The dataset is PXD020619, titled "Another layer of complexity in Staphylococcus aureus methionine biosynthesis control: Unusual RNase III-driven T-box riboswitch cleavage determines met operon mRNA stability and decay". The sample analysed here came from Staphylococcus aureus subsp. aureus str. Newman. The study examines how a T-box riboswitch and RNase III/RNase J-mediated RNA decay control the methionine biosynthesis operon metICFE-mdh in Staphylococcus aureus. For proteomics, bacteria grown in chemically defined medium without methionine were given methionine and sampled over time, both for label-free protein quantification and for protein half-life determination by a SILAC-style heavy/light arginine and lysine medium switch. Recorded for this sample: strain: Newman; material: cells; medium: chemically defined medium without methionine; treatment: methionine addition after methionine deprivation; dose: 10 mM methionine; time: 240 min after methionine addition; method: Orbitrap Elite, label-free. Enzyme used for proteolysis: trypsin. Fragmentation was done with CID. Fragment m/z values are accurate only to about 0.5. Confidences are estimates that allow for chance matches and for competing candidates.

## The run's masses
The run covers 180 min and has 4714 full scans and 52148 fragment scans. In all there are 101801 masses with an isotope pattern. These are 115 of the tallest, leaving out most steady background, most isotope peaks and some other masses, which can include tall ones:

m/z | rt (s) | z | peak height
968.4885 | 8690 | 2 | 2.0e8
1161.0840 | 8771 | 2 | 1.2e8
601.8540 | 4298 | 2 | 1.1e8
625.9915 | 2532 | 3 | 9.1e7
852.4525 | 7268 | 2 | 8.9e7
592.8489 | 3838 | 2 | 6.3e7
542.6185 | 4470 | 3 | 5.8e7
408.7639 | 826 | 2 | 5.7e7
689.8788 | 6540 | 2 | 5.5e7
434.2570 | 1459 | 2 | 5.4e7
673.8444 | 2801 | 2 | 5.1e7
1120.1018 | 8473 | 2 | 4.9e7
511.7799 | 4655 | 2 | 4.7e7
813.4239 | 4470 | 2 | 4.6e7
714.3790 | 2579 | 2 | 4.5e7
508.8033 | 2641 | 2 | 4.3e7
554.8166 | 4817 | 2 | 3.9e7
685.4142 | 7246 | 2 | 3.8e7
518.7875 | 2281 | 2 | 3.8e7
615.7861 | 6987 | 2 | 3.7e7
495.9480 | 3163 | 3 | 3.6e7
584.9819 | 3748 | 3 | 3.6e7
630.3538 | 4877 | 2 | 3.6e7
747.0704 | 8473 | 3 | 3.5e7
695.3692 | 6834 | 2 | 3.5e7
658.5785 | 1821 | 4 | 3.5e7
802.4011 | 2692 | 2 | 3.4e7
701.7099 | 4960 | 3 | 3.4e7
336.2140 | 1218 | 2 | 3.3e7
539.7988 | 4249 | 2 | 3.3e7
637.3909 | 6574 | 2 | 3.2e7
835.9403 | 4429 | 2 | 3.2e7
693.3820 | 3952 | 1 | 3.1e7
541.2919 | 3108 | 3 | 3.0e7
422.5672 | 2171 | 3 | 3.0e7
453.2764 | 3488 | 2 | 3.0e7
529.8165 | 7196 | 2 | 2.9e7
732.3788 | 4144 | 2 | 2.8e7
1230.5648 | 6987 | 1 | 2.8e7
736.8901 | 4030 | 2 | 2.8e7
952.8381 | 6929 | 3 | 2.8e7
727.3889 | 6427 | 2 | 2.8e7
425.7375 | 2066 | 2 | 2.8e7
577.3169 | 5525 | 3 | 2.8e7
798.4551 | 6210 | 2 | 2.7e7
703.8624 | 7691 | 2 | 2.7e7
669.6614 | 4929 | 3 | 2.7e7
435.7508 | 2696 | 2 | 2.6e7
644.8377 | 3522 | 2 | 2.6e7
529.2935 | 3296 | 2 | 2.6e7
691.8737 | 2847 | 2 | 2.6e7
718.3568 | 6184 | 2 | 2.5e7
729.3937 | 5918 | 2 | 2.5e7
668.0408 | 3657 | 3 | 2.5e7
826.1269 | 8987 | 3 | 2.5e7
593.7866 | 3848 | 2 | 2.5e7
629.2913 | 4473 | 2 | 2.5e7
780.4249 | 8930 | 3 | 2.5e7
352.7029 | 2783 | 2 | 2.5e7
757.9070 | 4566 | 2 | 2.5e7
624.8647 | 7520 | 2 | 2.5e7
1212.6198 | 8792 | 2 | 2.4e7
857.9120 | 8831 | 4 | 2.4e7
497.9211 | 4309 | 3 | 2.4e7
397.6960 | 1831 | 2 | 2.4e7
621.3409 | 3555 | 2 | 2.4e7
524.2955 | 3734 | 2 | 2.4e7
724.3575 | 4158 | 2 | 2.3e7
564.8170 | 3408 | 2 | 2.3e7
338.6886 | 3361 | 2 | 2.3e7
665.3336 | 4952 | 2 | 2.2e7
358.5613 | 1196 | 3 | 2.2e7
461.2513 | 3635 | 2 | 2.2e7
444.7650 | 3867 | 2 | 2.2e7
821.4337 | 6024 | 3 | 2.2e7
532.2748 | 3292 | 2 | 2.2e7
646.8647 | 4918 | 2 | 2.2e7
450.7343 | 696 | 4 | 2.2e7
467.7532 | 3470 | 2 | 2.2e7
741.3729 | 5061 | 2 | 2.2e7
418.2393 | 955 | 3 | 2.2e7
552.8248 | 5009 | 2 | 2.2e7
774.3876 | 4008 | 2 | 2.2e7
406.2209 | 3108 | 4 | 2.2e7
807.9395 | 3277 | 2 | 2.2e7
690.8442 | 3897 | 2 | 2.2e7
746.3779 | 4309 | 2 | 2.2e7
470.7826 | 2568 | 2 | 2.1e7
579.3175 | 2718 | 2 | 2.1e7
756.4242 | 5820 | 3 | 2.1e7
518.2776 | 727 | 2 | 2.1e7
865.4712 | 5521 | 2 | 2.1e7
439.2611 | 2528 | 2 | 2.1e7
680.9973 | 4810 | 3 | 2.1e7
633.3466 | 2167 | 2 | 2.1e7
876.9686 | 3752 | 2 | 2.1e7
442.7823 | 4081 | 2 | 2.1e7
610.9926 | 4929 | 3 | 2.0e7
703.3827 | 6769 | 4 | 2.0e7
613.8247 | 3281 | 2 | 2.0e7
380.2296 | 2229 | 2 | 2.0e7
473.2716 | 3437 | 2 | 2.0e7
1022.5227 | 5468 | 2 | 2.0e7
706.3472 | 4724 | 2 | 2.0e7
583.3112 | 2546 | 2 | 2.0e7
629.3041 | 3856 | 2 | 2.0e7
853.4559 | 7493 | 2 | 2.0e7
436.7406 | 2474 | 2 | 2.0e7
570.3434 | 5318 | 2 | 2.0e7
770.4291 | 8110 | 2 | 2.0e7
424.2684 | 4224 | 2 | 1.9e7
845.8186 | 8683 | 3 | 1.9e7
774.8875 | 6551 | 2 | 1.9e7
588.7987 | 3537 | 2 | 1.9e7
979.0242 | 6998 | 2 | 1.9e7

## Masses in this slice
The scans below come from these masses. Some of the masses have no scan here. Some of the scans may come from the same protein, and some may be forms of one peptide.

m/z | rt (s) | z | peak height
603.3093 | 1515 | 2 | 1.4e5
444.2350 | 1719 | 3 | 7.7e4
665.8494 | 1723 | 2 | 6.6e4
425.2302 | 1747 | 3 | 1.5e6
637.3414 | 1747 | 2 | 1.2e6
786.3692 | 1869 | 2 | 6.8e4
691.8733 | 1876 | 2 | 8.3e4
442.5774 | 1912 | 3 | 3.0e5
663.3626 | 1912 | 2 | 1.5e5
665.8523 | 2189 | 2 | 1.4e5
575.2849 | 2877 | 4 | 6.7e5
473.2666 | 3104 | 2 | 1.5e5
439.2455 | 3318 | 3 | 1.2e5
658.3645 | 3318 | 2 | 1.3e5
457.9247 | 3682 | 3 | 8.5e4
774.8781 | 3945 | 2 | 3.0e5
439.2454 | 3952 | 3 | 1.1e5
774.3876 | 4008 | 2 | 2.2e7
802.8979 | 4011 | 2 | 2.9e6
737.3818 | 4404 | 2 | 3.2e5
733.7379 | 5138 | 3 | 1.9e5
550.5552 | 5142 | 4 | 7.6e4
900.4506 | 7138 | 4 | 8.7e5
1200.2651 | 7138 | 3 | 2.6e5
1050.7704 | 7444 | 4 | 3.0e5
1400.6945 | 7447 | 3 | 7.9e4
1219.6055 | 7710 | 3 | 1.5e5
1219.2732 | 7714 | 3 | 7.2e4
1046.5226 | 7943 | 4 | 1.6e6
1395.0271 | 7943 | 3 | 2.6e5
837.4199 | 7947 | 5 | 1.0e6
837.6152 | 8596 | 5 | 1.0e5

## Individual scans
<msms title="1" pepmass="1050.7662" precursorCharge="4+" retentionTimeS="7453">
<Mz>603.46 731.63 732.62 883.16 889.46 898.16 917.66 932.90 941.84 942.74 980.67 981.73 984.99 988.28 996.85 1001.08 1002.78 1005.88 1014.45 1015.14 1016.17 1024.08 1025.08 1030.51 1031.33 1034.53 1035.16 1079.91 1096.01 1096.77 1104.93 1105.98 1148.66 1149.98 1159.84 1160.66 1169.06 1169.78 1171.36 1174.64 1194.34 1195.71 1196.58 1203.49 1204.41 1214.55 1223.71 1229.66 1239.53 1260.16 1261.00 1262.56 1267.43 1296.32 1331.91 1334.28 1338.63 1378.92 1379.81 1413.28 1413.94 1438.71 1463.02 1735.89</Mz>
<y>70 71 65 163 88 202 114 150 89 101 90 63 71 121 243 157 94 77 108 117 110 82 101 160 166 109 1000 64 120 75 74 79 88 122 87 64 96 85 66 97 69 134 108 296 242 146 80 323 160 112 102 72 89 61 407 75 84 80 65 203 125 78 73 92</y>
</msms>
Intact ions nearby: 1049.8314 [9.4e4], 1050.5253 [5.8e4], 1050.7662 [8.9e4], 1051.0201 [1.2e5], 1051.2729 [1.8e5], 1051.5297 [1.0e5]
Candidates:
1) VTNSITHNISQNEDKISQVVQWSN(+0.98)VAM(+15.99)EIADKWQNR | 30%
2) VTNSITHNISQNEDKISQVVQ(+0.98)WSNVAM(+15.99)EIADKWQNR | 25%
3) VTNSITHNISQNEDKISQ(+0.98)VVQWSNVAM(+15.99)EIADKWQNR | 10%
4) VTNSITHNISQNEDKISQVVQWSNVAM(+15.99)EIADKWQN(+0.98)R | 10%
Localization is not certain.
From: UPF0478 protein SAV1739 (SAV1739, Q99TC5), if the peptide is right
Marked peaks (top candidate):
y(4) 603.46
y(5) 731.63
b(16)++ 898.16
y(7) 917.66
b(17)++ or b(25)+++ 941.84
b(9) 980.67
b(9) isotope 981.73
y(25)+++ 1002.78
b(18)++ 1005.88
y(8) 1030.51
b(20)++ 1104.93
y(9) or b(21)-H2O++ 1159.84
b(21)++ 1169.06
b(11) 1195.71
b(11) isotope 1196.58
y(20)++ 1203.49
y(31)+++ 1229.66
y(21)++ 1260.16
y(32)+++ 1267.43
y(34)+++ 1334.28
b(13) 1438.71

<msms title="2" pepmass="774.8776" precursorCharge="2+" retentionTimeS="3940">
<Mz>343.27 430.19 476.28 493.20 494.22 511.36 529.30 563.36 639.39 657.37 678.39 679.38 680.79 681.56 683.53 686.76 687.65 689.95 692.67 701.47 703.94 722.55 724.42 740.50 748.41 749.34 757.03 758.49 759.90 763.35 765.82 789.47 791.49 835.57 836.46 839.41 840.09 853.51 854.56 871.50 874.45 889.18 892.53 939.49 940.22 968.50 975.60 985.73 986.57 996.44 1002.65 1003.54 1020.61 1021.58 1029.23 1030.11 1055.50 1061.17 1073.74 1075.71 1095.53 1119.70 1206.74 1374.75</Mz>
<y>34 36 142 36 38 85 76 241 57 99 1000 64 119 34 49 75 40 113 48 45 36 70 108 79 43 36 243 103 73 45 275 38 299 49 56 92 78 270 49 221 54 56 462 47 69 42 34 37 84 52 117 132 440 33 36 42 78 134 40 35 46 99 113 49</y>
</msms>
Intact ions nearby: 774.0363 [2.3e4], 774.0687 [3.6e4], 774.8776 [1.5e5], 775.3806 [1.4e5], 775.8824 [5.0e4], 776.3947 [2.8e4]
Candidates:
1) GIGDSVQTLN(+0.98)SSVDR | 99%
From: UPF0478 protein SAV1739 (SAV1739, Q99TC5)
Marked peaks:
b(4) 343.27
b(5) 430.19
y(4) 476.28
b(6)-H2O 511.36
b(6) 529.30
y(5) 563.36
b(7)-H2O 639.39
b(7) 657.37
y(6) 678.39
y(6) isotope 679.38
y(13)++ 689.95
b(8)-H2O 740.50
b(8) 758.49
precursor-H2O++ 765.82
y(7) 791.49
b(9)-H2O 853.51
b(9) 871.50
y(8)-H2O 874.45
y(8) 892.53
b(10)-H2O 968.50
b(10) 986.57
y(9)-H2O 1002.65
y(9)-NH3 1003.54
y(9) 1020.61
y(9) isotope 1021.58
b(11)-H2O 1055.50
b(11) 1073.74
y(10) 1119.70
y(11) 1206.74
b(14) 1374.75

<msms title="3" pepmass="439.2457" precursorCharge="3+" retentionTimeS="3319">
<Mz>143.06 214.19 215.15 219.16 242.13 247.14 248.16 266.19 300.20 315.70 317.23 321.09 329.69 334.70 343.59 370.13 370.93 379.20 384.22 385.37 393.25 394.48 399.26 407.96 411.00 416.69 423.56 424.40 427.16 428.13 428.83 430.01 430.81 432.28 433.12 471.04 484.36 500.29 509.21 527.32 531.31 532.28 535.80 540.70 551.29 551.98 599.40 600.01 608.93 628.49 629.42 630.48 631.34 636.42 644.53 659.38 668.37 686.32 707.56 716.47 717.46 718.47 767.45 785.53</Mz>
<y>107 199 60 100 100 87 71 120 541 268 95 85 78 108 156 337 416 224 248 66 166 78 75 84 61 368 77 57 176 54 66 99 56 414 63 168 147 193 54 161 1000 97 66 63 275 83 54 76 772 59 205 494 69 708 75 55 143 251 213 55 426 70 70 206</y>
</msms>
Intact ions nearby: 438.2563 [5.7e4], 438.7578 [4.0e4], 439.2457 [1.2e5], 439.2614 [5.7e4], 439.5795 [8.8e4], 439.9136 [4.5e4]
Candidates:
1) VDRLN(+0.98)SVVDAVK | 98%
From: UPF0478 protein SAV1739 (SAV1739, Q99TC5)
Marked peaks:
y(5)++ 266.19
b(5)++ or y(3)-NH3 300.20
y(6)++ 315.70
y(3) 317.23
b(6)-H2O++ 334.70
b(6)++ 343.59
b(7)-H2O++ 384.22
b(7)++ 393.25
y(8)++ 416.69
y(4) 432.28
y(4) isotope 433.12
b(4) 484.36
b(9)++ 500.29
y(5) 531.31
y(5) isotope 532.28
b(10)++ 535.80
y(10)++ 551.29
b(5) 599.40
y(11)++ 608.93
y(6) 630.48
y(6) isotope 631.34
b(6)-H2O 668.37
b(6) 686.32
y(7) 717.46
y(7) isotope 718.47
b(7)-H2O 767.45
b(7) 785.53

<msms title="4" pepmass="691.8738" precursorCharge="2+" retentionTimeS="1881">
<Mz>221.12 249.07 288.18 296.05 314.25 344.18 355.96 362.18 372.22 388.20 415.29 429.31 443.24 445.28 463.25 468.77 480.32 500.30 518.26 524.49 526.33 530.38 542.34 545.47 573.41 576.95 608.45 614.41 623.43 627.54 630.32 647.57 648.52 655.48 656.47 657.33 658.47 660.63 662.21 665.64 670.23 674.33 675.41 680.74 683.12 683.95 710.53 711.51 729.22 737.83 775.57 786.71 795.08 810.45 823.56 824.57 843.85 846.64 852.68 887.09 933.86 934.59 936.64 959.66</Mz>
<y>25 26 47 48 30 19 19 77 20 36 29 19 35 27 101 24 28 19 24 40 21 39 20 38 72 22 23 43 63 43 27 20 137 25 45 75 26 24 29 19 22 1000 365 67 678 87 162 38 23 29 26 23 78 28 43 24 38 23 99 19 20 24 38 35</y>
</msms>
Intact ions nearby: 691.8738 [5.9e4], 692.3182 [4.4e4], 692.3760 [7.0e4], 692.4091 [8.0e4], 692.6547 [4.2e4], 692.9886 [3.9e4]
Candidates:
1) ETTDLLHK(+57.02)VNR | 70%
From: UPF0478 protein SAV1739 (SAV1739, Q99TC5), if the peptide is right
Marked peaks:
b(3)-H2O 314.25
y(3) 388.20
b(5)-H2O 542.34
y(4) 573.41
b(6)-H2O 655.48
precursor-H2O++ 683.12
y(5) 710.53
y(5) isotope 711.51
b(7) 810.45
y(6) 823.56
y(6) isotope 824.57
y(7) 936.64

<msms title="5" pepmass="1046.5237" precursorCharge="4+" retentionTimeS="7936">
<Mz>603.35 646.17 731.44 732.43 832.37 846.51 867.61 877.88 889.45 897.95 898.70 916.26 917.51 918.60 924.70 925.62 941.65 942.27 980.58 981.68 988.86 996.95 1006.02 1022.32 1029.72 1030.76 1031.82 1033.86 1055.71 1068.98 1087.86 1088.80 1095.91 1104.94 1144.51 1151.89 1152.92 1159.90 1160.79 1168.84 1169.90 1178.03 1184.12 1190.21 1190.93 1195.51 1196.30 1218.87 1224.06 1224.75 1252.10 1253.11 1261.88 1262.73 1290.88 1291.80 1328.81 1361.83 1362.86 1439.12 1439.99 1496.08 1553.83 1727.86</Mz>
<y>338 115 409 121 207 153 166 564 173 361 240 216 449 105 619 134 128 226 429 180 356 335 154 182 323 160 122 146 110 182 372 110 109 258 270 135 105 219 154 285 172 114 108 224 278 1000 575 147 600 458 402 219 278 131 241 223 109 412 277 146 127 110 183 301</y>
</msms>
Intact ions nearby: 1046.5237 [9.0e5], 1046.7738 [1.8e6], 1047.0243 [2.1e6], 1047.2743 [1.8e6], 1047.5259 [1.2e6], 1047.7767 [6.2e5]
Candidates:
1) VTNSITHNISQNEDKISQVVQWSNVAMEIADKWQNR | 99%
From: UPF0478 protein SAV1739 (SAV1739, Q99TC5)
Marked peaks:
y(4) 603.35
y(5) 731.44
y(5) isotope 732.43
y(6) 846.51
b(8) 867.61
y(22)+++ 877.88
b(16)++ 897.95
y(7) 917.51
y(7) isotope 918.60
y(15)++ 924.70
b(17)++ or b(25)+++ 941.65
b(9) 980.58
b(9) isotope 981.68
y(18)++ 1087.86
b(20)++ 1104.94
y(29)+++ 1144.51
y(19)++ or b(31)+++ 1151.89
b(21)++ 1168.84
y(30)+++ 1190.21
y(20)++ or b(11) 1195.51
y(31)+++ 1224.06
y(21)++ 1252.10
b(22)++ 1261.88
y(11) 1361.83
y(11) isotope 1362.86
b(14) 1553.83

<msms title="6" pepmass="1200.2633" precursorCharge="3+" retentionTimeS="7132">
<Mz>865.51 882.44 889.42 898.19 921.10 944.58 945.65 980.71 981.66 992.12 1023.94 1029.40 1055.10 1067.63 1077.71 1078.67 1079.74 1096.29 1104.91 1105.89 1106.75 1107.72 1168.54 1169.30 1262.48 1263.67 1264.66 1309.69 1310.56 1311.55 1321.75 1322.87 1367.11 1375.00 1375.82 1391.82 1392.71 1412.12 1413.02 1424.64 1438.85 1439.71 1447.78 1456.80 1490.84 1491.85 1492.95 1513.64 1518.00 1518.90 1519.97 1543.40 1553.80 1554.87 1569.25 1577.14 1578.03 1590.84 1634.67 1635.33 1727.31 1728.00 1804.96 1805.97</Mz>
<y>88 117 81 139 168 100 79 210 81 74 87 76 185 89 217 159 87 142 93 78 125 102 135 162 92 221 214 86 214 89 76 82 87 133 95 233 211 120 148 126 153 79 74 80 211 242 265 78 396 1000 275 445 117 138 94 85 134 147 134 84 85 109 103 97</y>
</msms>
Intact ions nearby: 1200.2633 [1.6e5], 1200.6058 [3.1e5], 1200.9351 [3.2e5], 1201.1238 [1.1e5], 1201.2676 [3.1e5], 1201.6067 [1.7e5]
Against scan 5, this peptide measures about 584.30 Da lighter. The peaks in common include that scan's b(9), b(14), b(16)++ and b(20)++.
Candidates:
1) VTNSITHNISQNEDKISQVVQWSNVAMEIADK | 90%
From: UPF0478 protein SAV1739 (SAV1739, Q99TC5)
Marked peaks:
b(16)++ 898.19
b(9) 980.71
b(9) isotope 981.66
y(18)++ 1023.94
b(19)++ 1055.10
b(10) 1067.63
y(10) 1077.71
y(10) isotope 1078.67
b(20)++ 1104.91
y(11) 1263.67
y(11) isotope 1264.66
b(12) 1309.69
y(23)++ 1310.56
y(24)++ 1367.11
y(12) 1391.82
y(12) isotope 1392.71
b(25)++ 1412.12
b(13) 1438.85
b(13) isotope 1439.71
y(13) 1490.84
b(14) 1553.80
b(14) isotope 1554.87
b(31)++ 1727.31
y(16) 1804.96
y(16) isotope 1805.97

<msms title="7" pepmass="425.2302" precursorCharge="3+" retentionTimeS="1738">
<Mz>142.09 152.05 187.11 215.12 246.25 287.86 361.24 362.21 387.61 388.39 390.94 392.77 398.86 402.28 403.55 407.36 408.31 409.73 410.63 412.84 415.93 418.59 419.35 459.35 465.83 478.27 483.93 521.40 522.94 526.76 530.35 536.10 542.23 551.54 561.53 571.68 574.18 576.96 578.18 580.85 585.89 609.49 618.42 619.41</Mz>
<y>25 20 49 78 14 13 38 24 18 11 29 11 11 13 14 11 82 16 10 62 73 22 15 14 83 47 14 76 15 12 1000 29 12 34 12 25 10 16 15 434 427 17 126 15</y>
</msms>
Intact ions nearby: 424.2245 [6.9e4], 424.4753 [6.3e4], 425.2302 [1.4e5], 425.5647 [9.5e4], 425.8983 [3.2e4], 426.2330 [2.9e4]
Candidates:
1) LTEDIQGKVDR | 99%
From: UPF0478 protein SAV1739 (SAV1739, Q99TC5)
Marked peaks:
a(2) 187.11
b(2) 215.12
y(7)++ 408.31
y(8)++ 465.83
y(9)-H2O++ 521.40
y(9)++ 530.35
y(10)++ 580.85

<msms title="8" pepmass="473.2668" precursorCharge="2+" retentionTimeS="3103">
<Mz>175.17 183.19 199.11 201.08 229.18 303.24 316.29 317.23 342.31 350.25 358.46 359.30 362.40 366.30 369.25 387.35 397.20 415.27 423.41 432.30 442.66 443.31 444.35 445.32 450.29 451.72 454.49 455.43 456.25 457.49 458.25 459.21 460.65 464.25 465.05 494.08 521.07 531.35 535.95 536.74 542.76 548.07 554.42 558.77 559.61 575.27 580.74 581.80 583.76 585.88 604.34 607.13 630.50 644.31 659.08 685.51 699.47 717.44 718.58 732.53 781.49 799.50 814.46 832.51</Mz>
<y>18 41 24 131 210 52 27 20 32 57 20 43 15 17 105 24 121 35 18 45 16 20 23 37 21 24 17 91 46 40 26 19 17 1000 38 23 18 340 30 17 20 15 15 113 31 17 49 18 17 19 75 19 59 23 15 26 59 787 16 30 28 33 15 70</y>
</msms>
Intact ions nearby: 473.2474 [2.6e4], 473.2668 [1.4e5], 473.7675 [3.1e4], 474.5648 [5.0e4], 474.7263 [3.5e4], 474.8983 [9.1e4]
Relative to scan 3, the neutral mass is about 370.20 Da lighter. Recurring here: scan 3's y(3), y(4), y(5), y(6) and y(7). Shifted by that mass: that scan's b(5) to 229.18 (b(2) here), b(6) to 316.29 (b(3) here).
Candidates:
1) LN(+0.98)SVVDAVK | 99%
From: UPF0478 protein SAV1739 (SAV1739, Q99TC5)
Marked peaks:
a(2) 201.08
b(2) 229.18
b(3) 316.29
y(3) 317.23
y(7)++ 359.30
b(4)-H2O 397.20
y(4) 432.30
precursor-H2O++ 464.25
y(5) 531.35
y(6) 630.50
y(7)-H2O 699.47
y(7) 717.44
y(7) isotope 718.58
b(8)-H2O 781.49
b(8) 799.50
y(8) 832.51

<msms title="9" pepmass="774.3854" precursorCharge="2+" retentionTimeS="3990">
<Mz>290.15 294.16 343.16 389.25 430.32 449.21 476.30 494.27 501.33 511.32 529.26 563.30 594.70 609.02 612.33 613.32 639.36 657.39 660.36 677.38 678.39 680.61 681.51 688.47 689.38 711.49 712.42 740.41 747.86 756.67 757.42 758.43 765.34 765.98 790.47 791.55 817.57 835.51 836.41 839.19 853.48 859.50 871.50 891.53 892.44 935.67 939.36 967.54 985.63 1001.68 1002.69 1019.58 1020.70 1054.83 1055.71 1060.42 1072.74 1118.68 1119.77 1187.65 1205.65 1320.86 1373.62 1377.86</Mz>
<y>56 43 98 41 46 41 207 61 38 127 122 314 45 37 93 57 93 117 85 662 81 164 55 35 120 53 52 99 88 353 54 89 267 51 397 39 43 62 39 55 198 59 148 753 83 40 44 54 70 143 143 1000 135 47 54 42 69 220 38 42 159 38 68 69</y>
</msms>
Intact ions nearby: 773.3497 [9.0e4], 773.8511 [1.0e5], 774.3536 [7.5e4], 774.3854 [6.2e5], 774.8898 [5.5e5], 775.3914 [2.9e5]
Against scan 2, the neutral mass is about 0.98 Da lighter. Recurring here: scan 2's b(4), b(5), b(6), b(7), b(8), b(9), y(4) and y(5).
Candidates:
1) GIGDSVQTLNSSVDR | 99%
From: UPF0478 protein SAV1739 (SAV1739, Q99TC5)
Marked peaks:
y(2) 290.15
b(4) 343.16
y(3) 389.25
b(5) 430.32
y(4) 476.30
a(6) 501.33
b(6)-H2O 511.32
b(6) 529.26
y(5) 563.30
b(7)-H2O 639.36
b(7) 657.39
y(6)-NH3 660.36
y(6) 677.38
y(6) isotope 678.39
y(13)-H2O++ 680.61
y(13)++ 689.38
b(8)-H2O 740.41
b(8) 758.43
precursor-H2O++ 765.34
y(7) 790.47
y(7) isotope 791.55
b(9)-H2O 853.48
b(9) 871.50
y(8) 891.53
y(8) isotope 892.44
b(10)-H2O 967.54
b(10) 985.63
y(9) 1019.58
y(9) isotope 1020.70
y(10) 1118.68
y(10) isotope 1119.77
y(11)-H2O 1187.65
y(11) 1205.65
b(14) 1373.62

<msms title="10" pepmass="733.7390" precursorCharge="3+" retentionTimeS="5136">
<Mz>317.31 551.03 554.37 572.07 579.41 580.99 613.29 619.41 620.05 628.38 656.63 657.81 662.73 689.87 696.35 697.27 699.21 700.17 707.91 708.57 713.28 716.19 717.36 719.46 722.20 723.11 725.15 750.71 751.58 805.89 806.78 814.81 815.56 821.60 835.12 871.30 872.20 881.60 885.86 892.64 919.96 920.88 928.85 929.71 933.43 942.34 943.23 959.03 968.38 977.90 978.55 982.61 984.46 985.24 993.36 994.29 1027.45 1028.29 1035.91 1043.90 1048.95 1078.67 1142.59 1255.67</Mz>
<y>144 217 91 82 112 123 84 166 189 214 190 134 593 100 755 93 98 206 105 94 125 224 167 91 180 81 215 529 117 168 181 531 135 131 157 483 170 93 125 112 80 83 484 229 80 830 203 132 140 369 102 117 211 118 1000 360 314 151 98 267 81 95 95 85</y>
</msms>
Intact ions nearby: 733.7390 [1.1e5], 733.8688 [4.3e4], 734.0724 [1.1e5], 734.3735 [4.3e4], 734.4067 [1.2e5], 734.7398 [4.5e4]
Compared with scan 7, this peptide measures about 925.53 Da heavier. Moved by the same mass, divided by the ion's charge: scan 7's y(7)++ to 871.30 (y(16)++ here), y(8)++ to 928.85 (y(17)++ here), y(9)++ to 993.36 (y(18)++ here), y(10)++ to 1043.90 (y(19)++ here).
Candidates:
1) LTEDIQGKVDRLNSVVDAVK | 99%
From: UPF0478 protein SAV1739 (SAV1739, Q99TC5)
Marked peaks:
y(3) 317.31
b(5)-H2O 554.37
b(11)-H2O++ or y(17)+++ 619.41
b(11)++ or b(17)+++ 628.38
y(18)+++ 662.73
y(19)+++ 696.35
y(13)++ 722.20
y(14)++ 750.71
y(15)++ 814.81
b(15)++ 835.12
y(16)++ 871.30
y(17)++ 928.85
b(17)++ 942.34
b(18)++ 977.90
b(9) 984.46
y(18)++ 993.36
b(19)++ 1027.45
y(19)++ 1043.90
b(11) 1255.67

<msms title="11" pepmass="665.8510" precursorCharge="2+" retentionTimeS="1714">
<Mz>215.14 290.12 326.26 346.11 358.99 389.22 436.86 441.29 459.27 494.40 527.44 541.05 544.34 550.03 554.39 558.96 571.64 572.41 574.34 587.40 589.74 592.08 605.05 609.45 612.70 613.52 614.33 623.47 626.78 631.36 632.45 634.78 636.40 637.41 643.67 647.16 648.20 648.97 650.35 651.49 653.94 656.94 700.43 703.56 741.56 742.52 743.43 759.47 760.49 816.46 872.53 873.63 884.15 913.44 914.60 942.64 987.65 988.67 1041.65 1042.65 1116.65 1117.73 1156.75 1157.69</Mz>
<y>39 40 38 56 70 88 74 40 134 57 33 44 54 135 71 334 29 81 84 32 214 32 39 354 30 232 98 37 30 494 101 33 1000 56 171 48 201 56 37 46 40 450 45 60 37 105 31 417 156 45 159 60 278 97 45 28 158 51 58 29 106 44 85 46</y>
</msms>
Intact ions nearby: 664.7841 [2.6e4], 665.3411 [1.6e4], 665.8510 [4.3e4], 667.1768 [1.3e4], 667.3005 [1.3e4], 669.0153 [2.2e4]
Against scan 7, this peptide measures about 57.02 Da heavier. The peaks in common include scan 7's b(2). Shifted by that mass, divided by the ion's charge: scan 7's y(7)++ to 436.86, y(8)++ to 494.40, y(9)++ to 558.96, y(10)++ to 609.45.
Candidates:
1) LTEDIQGK(+57.02)VDR | 90%
From: UPF0478 protein SAV1739 (SAV1739, Q99TC5)
Marked peaks:
b(2) 215.14
y(2) 290.12
b(3)-H2O 326.26
y(3) 389.22
y(7)++ 436.86
b(4)-H2O 441.29
b(4) 459.27
y(8)++ 494.40
a(5) 544.34
y(9)-H2O++ 550.03
b(5)-H2O 554.39
y(9)++ 558.96
b(5) 572.41
y(4) 574.34
y(10)++ 609.45
y(5) 631.36
y(5) isotope 632.45
precursor-H2O++ 656.94
b(6) 700.43
y(6)-NH3 742.52
y(6)-NH3 isotope 743.43
y(6) 759.47
y(6) isotope 760.49
y(7) 872.53
y(7) isotope 873.63
b(8) 942.64
y(8) 987.65
y(8) isotope 988.67
b(9) 1041.65
b(9) isotope 1042.65
y(9) 1116.65
y(9) isotope 1117.73
b(10) 1156.75
b(10) isotope 1157.69

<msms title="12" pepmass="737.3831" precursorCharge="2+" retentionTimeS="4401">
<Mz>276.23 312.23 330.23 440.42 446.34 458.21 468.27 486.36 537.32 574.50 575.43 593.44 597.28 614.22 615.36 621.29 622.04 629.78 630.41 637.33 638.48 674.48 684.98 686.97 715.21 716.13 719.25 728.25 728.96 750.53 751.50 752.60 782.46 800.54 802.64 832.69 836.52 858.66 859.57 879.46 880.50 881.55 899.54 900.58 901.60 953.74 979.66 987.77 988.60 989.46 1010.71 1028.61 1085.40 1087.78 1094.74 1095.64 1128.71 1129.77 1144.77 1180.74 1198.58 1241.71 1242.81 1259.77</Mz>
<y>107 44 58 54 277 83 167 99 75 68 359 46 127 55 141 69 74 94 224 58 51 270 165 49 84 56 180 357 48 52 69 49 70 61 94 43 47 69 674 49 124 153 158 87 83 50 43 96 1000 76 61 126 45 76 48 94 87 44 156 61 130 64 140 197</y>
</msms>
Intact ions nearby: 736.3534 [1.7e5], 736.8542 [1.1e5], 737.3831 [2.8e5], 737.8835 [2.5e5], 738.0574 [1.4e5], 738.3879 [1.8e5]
Candidates:
1) TLDGVEGQVQ(+0.98)GITR | 99%
From: UPF0478 protein SAV1739 (SAV1739, Q99TC5)
Marked peaks:
y(2) 276.23
b(3)-H2O 312.23
b(3) 330.23
y(4) 446.34
b(5)-H2O 468.27
b(5) 486.36
y(5) 575.43
b(6)-H2O 597.28
b(6) 615.36
y(12)++ 630.41
y(6) 674.48
y(13)++ 686.97
precursor-H2O++ 728.25
b(8)-H2O 782.46
b(8) 800.54
y(7) 802.64
y(8) 859.57
b(9)-H2O 881.55
b(9) 899.54
b(9) isotope 900.58
y(9) 988.60
y(9) isotope 989.46
b(10)-H2O 1010.71
b(10) 1028.61
y(10) 1087.78
y(11) 1144.77
b(12)-H2O 1180.74
b(12) 1198.58
y(12)-H2O 1241.71
y(12) 1259.77

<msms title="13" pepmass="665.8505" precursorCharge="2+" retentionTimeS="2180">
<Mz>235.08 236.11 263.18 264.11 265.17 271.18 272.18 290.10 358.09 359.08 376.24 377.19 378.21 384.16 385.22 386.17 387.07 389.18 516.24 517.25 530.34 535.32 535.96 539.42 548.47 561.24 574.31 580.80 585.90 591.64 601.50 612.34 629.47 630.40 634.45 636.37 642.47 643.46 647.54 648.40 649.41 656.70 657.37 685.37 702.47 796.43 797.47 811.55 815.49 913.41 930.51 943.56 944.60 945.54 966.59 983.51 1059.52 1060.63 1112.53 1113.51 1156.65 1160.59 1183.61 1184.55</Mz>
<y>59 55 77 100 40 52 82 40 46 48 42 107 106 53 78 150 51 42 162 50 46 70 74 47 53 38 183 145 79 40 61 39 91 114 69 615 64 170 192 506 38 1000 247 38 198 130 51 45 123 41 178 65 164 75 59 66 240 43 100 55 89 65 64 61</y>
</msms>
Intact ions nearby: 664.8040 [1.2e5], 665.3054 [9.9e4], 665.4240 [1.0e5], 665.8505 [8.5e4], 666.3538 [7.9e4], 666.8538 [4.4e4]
The same precursor as scan 11, but 8 min later. A modification may sit on another residue here, which would move the fragments between the two sites. Recurring here: scan 11's b(10), y(2) and y(3).
Candidates:
1) (+57.02)-LTEDIQGKVDR | 85%
From: UPF0478 protein SAV1739 (SAV1739, Q99TC5)
Marked peaks:
b(2) 272.18
y(2) 290.10
y(3) 389.18
b(4) 516.24
y(9)++ 530.34
y(5) 574.31
y(10)++ 580.80
b(5) 629.47
precursor-H2O++ 656.70
y(6)-NH3 685.37
y(6) 702.47
b(7)-H2O 796.43
y(7) 815.49
y(8)-NH3 913.41
y(8) 930.51
y(9) 1059.52
y(9) isotope 1060.63
b(10) 1156.65
y(10) 1160.59

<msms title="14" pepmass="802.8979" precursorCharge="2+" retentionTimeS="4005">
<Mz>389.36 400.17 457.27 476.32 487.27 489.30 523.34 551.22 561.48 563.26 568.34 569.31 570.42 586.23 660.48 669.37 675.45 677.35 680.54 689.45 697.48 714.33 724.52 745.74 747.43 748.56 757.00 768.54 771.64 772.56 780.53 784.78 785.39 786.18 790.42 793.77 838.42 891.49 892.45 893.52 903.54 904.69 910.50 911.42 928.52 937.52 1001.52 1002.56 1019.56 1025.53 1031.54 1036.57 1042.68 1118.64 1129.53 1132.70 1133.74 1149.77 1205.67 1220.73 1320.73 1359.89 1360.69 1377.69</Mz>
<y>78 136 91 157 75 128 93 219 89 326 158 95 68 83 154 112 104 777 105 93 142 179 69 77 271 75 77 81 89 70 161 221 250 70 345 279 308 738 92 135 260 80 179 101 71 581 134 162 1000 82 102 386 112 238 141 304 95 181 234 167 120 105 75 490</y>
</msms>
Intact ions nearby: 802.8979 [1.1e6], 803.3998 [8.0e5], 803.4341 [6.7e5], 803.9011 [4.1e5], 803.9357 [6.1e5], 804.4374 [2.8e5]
Against scan 9, this peptide measures about 57.03 Da heavier. Recurring here: scan 9's y(5), y(6), y(7), y(8), y(9), y(10), y(11) and y(13)++. Moved by the same mass: that scan's b(4) to 400.17, b(5) to 487.27, b(6) to 586.23, b(7) to 714.33, b(9) to 928.52.
Candidates:
1) (+57.02)-GIGDSVQTLNSSVDR | 85%
From: UPF0478 protein SAV1739 (SAV1739, Q99TC5)
Marked peaks:
y(3) 389.36
b(4) 400.17
y(4) 476.32
b(5) 487.27
y(5) 563.26
b(6)-H2O 568.34
b(6) 586.23
y(6) 677.35
y(13)++ 689.45
b(7) 714.33
y(7) 790.42
precursor-H2O++ 793.77
y(8) 891.49
y(8) isotope 892.45
b(9)-H2O 910.50
b(9) 928.52
y(9)-H2O 1001.52
y(9) 1019.56
b(10)-NH3 1025.53
b(10) 1042.68
y(10) 1118.64
b(11) 1129.53
y(11) 1205.67
y(12) 1320.73
y(13) 1377.69

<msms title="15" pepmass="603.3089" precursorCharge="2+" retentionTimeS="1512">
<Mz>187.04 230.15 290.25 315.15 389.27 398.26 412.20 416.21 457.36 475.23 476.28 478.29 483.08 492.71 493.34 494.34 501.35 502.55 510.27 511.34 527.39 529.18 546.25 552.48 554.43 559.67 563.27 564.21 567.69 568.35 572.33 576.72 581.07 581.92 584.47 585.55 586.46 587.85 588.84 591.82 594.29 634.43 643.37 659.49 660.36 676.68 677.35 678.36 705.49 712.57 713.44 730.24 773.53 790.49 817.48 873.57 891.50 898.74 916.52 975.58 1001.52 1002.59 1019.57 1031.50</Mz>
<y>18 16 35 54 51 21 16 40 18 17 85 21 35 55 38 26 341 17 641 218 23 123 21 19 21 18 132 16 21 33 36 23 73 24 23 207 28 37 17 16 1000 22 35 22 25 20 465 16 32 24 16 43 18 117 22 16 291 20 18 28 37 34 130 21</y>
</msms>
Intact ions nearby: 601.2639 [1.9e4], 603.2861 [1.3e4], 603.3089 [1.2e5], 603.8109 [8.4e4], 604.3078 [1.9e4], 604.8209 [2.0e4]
Compared with scan 9, this peptide measures about 342.15 Da lighter. The peaks in common include scan 9's y(2), y(3), y(4), y(5), y(6), y(7), y(8) and y(9). Shifted by that mass: that scan's b(7) to 315.15 (b(3) here), b(8) to 416.21 (b(4) here), b(9) to 529.18 (b(5) here), b(10) to 643.37 (b(6) here), b(14) to 1031.50 (b(10) here).
Candidates:
1) SVQTLNSSVDR | 99%
From: UPF0478 protein SAV1739 (SAV1739, Q99TC5)
Marked peaks:
y(2) 290.25
b(3) 315.15
y(3) 389.27
b(4)-H2O 398.26
b(4) 416.21
y(4) 476.28
y(9)-H2O++ or a(5) 501.35
y(9)++ 510.27
b(5) 529.18
y(5)-NH3 546.25
y(5) 563.27
y(5) isotope 564.21
precursor-H2O++ 594.29
b(6) 643.37
y(6)-NH3 660.36
y(6) 677.35
y(6) isotope 678.36
y(7) 790.49
b(8) 817.48
y(8) 891.50
b(9) 916.52
y(9)-H2O 1001.52
y(9) 1019.57
b(10) 1031.50

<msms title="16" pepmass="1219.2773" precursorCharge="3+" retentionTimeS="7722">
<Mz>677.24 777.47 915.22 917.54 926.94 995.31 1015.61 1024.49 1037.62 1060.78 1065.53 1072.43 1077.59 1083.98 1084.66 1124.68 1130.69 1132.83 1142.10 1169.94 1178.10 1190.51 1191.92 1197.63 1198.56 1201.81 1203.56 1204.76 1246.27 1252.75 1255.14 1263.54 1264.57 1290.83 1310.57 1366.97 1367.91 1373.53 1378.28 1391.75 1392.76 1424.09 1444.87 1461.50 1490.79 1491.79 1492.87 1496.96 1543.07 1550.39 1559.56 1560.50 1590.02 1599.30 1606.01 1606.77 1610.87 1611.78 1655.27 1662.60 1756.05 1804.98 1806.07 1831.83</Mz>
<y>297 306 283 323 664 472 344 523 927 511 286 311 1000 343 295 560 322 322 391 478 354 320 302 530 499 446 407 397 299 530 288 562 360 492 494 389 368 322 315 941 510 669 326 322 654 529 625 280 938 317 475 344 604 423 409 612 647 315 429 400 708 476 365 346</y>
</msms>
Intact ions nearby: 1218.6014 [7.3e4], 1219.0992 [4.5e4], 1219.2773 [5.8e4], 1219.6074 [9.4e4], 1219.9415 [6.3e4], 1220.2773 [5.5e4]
Candidates:
1) (+57.02)-VTNSITHNISQNEDKISQVVQWSNVAMEIADK | 45%
2) VTNSITH(+57.02)NISQNEDKISQVVQWSNVAMEIADK | 10%
Localization is not certain.
From: UPF0478 protein SAV1739 (SAV1739, Q99TC5), if the peptide is right
Marked peaks (top candidate):
y(7) 777.47
b(9) 1037.62
y(10) 1077.59
b(10) 1124.68
b(11) 1252.75
y(11) 1263.54
y(11) isotope 1264.57
y(23)++ 1310.57
y(24)++ 1366.97
y(12) 1391.75
y(12) isotope 1392.76
y(25)++ 1424.09
y(13) 1490.79
y(13) isotope 1491.79
y(27)++ 1543.07
y(14) 1590.02
y(28)++ 1599.30
b(28)++ 1606.01
b(14) 1610.87
b(14) isotope 1611.78
b(29)++ 1662.60
y(16) 1804.98
y(16) isotope 1806.07

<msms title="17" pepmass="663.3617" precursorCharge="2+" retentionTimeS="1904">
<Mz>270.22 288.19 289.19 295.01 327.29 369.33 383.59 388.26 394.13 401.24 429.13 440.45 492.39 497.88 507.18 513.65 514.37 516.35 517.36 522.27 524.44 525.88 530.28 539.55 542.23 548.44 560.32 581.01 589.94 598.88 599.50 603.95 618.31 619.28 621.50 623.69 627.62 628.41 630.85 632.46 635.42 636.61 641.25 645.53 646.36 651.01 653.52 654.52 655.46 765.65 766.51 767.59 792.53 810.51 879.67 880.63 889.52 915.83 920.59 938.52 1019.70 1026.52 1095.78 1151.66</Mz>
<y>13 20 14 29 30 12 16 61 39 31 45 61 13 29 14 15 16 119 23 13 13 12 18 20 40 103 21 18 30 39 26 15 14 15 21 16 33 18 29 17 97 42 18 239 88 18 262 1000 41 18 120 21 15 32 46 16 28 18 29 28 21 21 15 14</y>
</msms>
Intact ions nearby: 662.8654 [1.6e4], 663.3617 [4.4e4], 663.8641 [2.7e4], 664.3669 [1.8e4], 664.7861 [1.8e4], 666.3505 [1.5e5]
Candidates:
1) ETTDLLHKVNR | 99%
From: UPF0478 protein SAV1739 (SAV1739, Q99TC5)
Marked peaks:
y(5)++ 327.29
y(3) 388.26
b(4)-H2O 429.13
y(7)++ 440.45
y(8)++ 497.88
y(4) 516.35
y(4) isotope 517.36
b(5)-H2O 542.23
y(9)++ 548.44
b(5) 560.32
y(10)-H2O++ 589.94
y(10)++ 598.88
y(5)-H2O 635.42
y(5)-H2O isotope 636.61
y(5) 653.52
precursor-H2O++ 654.52
y(6) 766.51
y(6) isotope 767.59
b(7) 810.51
y(7) 879.67
y(7) isotope 880.63
b(8)-H2O 920.59
b(8) 938.52
b(9)-H2O 1019.70

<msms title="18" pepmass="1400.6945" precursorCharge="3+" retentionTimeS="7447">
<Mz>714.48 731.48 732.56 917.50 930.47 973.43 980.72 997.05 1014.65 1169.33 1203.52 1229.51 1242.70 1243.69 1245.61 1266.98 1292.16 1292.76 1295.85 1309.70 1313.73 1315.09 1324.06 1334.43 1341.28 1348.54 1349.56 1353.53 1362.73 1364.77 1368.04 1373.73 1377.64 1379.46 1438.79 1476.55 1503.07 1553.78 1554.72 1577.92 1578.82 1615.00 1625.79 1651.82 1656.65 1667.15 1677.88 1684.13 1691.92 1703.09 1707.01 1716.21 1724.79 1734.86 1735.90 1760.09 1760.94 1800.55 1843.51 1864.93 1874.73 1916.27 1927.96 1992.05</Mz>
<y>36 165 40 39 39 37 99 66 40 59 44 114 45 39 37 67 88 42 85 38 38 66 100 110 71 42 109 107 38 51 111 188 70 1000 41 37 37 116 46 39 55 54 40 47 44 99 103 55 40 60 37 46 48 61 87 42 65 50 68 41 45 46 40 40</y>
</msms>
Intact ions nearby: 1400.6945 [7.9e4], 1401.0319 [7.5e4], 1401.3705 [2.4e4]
Candidates:
1) VTNSITHNISQNEDKISQVVQWSN(+0.98)VAM(+15.99)EIADKWQNR | 45%
2) VTNSITHNISQNEDKISQVVQWSNVAM(+15.99)EIADKWQNR as its M+1 isotope | 15%
3) VTNSITHNISQNEDKISQVVQ(+0.98)WSNVAM(+15.99)EIADKWQNR | 10%
4) VTNSITHNISQNEDKISQ(+0.98)VVQWSNVAM(+15.99)EIADKWQNR | 10%
From: UPF0478 protein SAV1739 (SAV1739, Q99TC5)
Marked peaks (top candidate):
y(5)-NH3 714.48
y(5) 731.48
y(5) isotope 732.56
y(7) 917.50
b(9) 980.72
y(31)+++ 1229.51
b(12)-NH3 1292.76
b(12) 1309.70
y(22)++ 1324.06
y(34)+++ 1334.43
b(24)++ 1362.73
y(35)+++ 1368.04
y(11) 1377.64
b(13) 1438.79
b(14) 1553.78
b(14) isotope 1554.72
y(28)++ 1667.15
b(30)++ 1677.88
y(31)++ 1843.51

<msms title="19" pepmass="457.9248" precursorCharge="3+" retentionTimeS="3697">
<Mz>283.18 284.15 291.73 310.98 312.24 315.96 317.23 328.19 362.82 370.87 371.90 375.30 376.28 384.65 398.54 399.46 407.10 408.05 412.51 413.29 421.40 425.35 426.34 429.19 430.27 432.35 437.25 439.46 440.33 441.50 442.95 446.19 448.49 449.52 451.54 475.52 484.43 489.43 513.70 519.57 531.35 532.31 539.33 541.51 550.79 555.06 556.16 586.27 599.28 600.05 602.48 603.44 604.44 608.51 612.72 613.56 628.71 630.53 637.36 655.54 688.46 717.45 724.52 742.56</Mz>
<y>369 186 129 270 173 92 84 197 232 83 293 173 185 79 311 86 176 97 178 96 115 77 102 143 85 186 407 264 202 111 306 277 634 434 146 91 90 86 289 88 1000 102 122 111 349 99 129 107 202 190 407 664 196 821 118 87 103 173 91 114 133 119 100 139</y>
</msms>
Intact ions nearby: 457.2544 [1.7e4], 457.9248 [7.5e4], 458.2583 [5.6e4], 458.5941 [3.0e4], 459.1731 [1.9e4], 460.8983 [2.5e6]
Against scan 3, the neutral mass is about 56.04 Da heavier. Recurring here: scan 3's y(3), y(4), y(5), y(6)++, y(7), y(10)++ and y(11)++. Moved by the same mass, divided by the ion's charge: scan 3's b(6)++ to 371.90, b(7)++ to 421.40.
Candidates:
1) (+57.02)-VDRLNSVVDAVK | 75%
2) VD(+57.02)RLNSVVDAVK | 5%
Localization is not certain.
From: UPF0478 protein SAV1739 (SAV1739, Q99TC5), if the peptide is right
Marked peaks (top candidate):
y(6)++ 315.96
y(3) 317.23
b(6)++ 371.90
b(7)++ 421.40
y(4) 432.35
y(5) 531.35
y(5) isotope 532.31
y(10)++ 550.79
y(11)++ 608.51
b(5)-H2O 637.36
y(7) 717.45

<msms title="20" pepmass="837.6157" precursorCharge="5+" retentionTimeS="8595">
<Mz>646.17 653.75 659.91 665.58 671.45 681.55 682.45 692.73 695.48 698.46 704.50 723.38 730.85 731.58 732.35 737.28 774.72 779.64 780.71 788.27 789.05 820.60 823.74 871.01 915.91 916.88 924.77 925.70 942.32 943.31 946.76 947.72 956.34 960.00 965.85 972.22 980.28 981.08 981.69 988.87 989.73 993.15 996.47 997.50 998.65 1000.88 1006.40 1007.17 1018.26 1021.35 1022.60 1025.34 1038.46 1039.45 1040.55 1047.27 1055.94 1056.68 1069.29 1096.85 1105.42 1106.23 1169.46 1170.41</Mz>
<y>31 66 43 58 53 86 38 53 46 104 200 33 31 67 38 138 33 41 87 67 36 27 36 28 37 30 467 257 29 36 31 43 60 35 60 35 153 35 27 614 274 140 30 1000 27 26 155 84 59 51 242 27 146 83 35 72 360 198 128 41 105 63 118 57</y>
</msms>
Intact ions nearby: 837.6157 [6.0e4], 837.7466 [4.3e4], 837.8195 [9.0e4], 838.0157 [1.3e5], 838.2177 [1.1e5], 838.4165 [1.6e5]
Candidates:
1) VTNSITHNISQNEDKISQVVQWSN(+0.98)VAMEIADKWQNR | 15%
2) VTNSITHNISQNEDKISQVVQWSNVAMEIADKWQN(+0.98)R | 15%
3) VTNSITHNISQNEDKISQVVQWSNVAMEIADKWQ(+0.98)NR | 10%
4) VTN(+0.98)SITHNISQNEDKISQVVQWSNVAMEIADKWQNR | 5%
Localization is not certain.
From: UPF0478 protein SAV1739 (SAV1739, Q99TC5), if the peptide is right
Marked peaks (top candidate):
y(11)++ 681.55
y(15)++ 924.77
y(16)++ 988.87
y(25)+++ 997.50
y(17)++ 1038.46

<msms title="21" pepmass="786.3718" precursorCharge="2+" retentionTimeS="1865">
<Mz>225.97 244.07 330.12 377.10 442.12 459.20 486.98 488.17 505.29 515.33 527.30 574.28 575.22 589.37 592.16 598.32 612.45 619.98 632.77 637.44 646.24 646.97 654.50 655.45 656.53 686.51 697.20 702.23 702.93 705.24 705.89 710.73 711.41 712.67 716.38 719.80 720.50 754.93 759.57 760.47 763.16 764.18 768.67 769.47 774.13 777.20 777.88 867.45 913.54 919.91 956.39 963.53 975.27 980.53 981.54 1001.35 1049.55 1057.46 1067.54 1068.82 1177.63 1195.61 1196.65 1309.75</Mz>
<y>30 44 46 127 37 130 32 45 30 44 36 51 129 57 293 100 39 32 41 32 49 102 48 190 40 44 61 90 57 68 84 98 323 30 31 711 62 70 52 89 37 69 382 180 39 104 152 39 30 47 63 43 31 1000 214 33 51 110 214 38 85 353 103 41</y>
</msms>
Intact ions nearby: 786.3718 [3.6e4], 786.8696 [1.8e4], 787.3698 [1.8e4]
Compared with scan 6, the neutral mass is about 2027.04 Da lighter. Shared peaks include that scan's b(9), b(10) and b(12).
Candidates:
1) VTNSITHNISQNED | 99%
From: UPF0478 protein SAV1739 (SAV1739, Q99TC5)
Marked peaks:
y(3) 377.10
y(4)-NH3 488.17
y(4) 505.29
b(5) 515.33
y(5)-H2O 574.28
y(5)-NH3 575.22
y(5) 592.16
b(6)-H2O 598.32
b(12)++ 655.45
y(6) 705.24
b(13)++ 719.80
precursor-H2O++ 777.20
b(8) 867.45
y(8) 956.39
b(9)-NH3 963.53
b(9) 980.53
b(9) isotope 981.54
b(10)-H2O 1049.55
y(9) 1057.46
b(10) 1067.54
b(11)-H2O 1177.63
b(11) 1195.61
b(11) isotope 1196.65
b(12) 1309.75

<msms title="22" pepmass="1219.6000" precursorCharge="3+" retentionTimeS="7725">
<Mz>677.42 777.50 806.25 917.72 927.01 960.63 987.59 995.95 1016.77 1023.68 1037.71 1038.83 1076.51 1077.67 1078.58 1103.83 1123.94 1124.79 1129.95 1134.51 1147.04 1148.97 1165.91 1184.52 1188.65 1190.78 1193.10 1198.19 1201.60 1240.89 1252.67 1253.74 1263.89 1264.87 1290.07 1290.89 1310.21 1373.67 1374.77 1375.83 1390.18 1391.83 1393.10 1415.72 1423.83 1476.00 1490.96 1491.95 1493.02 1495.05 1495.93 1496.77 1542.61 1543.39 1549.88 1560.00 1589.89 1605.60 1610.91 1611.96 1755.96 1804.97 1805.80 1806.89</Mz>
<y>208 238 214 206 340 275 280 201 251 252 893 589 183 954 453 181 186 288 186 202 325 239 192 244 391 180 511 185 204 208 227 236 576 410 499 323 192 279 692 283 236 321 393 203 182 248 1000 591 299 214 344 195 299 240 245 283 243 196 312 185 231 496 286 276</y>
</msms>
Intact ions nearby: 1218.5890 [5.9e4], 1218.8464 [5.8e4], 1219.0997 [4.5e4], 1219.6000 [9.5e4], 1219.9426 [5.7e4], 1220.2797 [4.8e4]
Candidates: unassigned

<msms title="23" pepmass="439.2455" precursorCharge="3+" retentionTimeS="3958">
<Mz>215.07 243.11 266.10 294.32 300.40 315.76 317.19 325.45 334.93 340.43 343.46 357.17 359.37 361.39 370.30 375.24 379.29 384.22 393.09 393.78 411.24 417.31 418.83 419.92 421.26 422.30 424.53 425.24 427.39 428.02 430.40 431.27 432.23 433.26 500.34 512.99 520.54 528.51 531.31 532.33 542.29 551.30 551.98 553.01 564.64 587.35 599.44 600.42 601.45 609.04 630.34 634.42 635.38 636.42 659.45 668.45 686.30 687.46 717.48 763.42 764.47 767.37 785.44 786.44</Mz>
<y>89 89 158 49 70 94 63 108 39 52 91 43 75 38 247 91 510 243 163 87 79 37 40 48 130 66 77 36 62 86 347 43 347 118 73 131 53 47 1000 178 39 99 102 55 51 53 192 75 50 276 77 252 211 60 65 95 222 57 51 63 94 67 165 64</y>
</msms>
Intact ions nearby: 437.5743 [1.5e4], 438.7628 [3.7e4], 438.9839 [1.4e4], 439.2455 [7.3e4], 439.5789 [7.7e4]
Same precursor as scan 3, but 11 min later. Recurring here: scan 3's y(3), y(4), y(5), y(6), y(6)++, y(7), y(10)++ and y(11)++.
Candidates:
1) VDRLN(+0.98)SVVDAVK | 95%
From: UPF0478 protein SAV1739 (SAV1739, Q99TC5)
Marked peaks:
b(2) 215.07
y(6)++ 315.76
y(3) 317.19
y(7)++ 359.37
b(7)-H2O++ 384.22
b(7)++ 393.09
y(4) 432.23
y(4) isotope 433.26
b(9)++ 500.34
y(5) 531.31
y(5) isotope 532.33
y(10)++ 551.30
b(5) 599.44
b(5) isotope 600.42
y(11)++ 609.04
y(6) 630.34
b(6) 686.30
b(6) isotope 687.46
y(7) 717.48
b(7)-H2O 767.37
b(7) 785.44
b(7) isotope 786.44

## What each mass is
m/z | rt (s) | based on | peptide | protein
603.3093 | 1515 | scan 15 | SVQTLNSSVDR | SAV1739
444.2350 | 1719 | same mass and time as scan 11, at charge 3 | LTEDIQGK(+57.02)VDR | SAV1739
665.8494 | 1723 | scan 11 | LTEDIQGK(+57.02)VDR | SAV1739
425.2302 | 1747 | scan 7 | LTEDIQGKVDR | SAV1739
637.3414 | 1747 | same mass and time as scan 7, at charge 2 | LTEDIQGKVDR | SAV1739
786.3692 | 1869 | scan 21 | VTNSITHNISQNED | SAV1739
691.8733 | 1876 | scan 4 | ETTDLLHK(+57.02)VNR (uncertain) | SAV1739, if the peptide is right
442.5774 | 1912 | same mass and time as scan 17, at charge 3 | ETTDLLHKVNR | SAV1739
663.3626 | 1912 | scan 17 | ETTDLLHKVNR | SAV1739
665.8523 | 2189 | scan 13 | (+57.02)-LTEDIQGKVDR | SAV1739
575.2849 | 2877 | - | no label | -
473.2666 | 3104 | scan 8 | LN(+0.98)SVVDAVK | SAV1739
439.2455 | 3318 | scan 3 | VDRLN(+0.98)SVVDAVK | SAV1739
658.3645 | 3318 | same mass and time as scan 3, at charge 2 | VDRLN(+0.98)SVVDAVK | SAV1739
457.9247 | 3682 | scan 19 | (+57.02)-VDRLNSVVDAVK (uncertain) | SAV1739, if the peptide is right
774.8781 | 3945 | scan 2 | GIGDSVQTLN(+0.98)SSVDR | SAV1739
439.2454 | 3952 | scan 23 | VDRLN(+0.98)SVVDAVK | SAV1739
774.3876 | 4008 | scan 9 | GIGDSVQTLNSSVDR | SAV1739
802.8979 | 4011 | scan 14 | (+57.02)-GIGDSVQTLNSSVDR | SAV1739
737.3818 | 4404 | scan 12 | TLDGVEGQVQ(+0.98)GITR | SAV1739
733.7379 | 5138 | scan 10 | LTEDIQGKVDRLNSVVDAVK | SAV1739
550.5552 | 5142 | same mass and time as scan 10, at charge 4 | LTEDIQGKVDRLNSVVDAVK | SAV1739
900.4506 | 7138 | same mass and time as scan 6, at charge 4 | VTNSITHNISQNEDKISQVVQWSNVAMEIADK | SAV1739
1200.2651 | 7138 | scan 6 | VTNSITHNISQNEDKISQVVQWSNVAMEIADK | SAV1739
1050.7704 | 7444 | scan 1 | VTNSITHNISQNEDKISQVVQWSN(+0.98)VAM(+15.99)EIADKWQNR (only a guess) | SAV1739, if the peptide is right
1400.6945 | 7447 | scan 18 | VTNSITHNISQNEDKISQVVQWSN(+0.98)VAM(+15.99)EIADKWQNR (modification uncertain) | SAV1739
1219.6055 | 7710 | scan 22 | no label | -
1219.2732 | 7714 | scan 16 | (+57.02)-VTNSITHNISQNEDKISQVVQWSNVAMEIADK (only a guess) | SAV1739, if the peptide is right
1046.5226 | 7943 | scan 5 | VTNSITHNISQNEDKISQVVQWSNVAMEIADKWQNR | SAV1739
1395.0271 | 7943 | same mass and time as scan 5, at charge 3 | VTNSITHNISQNEDKISQVVQWSNVAMEIADKWQNR | SAV1739
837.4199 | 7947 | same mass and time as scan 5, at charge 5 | VTNSITHNISQNEDKISQVVQWSNVAMEIADKWQNR | SAV1739
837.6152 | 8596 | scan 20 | VTNSITHNISQNEDKISQVVQWSN(+0.98)VAMEIADKWQNR (only a guess) | SAV1739, if the peptide is right

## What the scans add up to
- Scans 2, 3, 5, 6, 7, 8, 9, 10, 11, 12, 13, 14, 15, 17, 18, 21 and 23: 11 peptides of UPF0478 protein SAV1739 (SAV1739, Q99TC5). These scans cover residues 40-135 of its 163 residues. Scans 1, 4, 16, 19 and 20 may belong here too.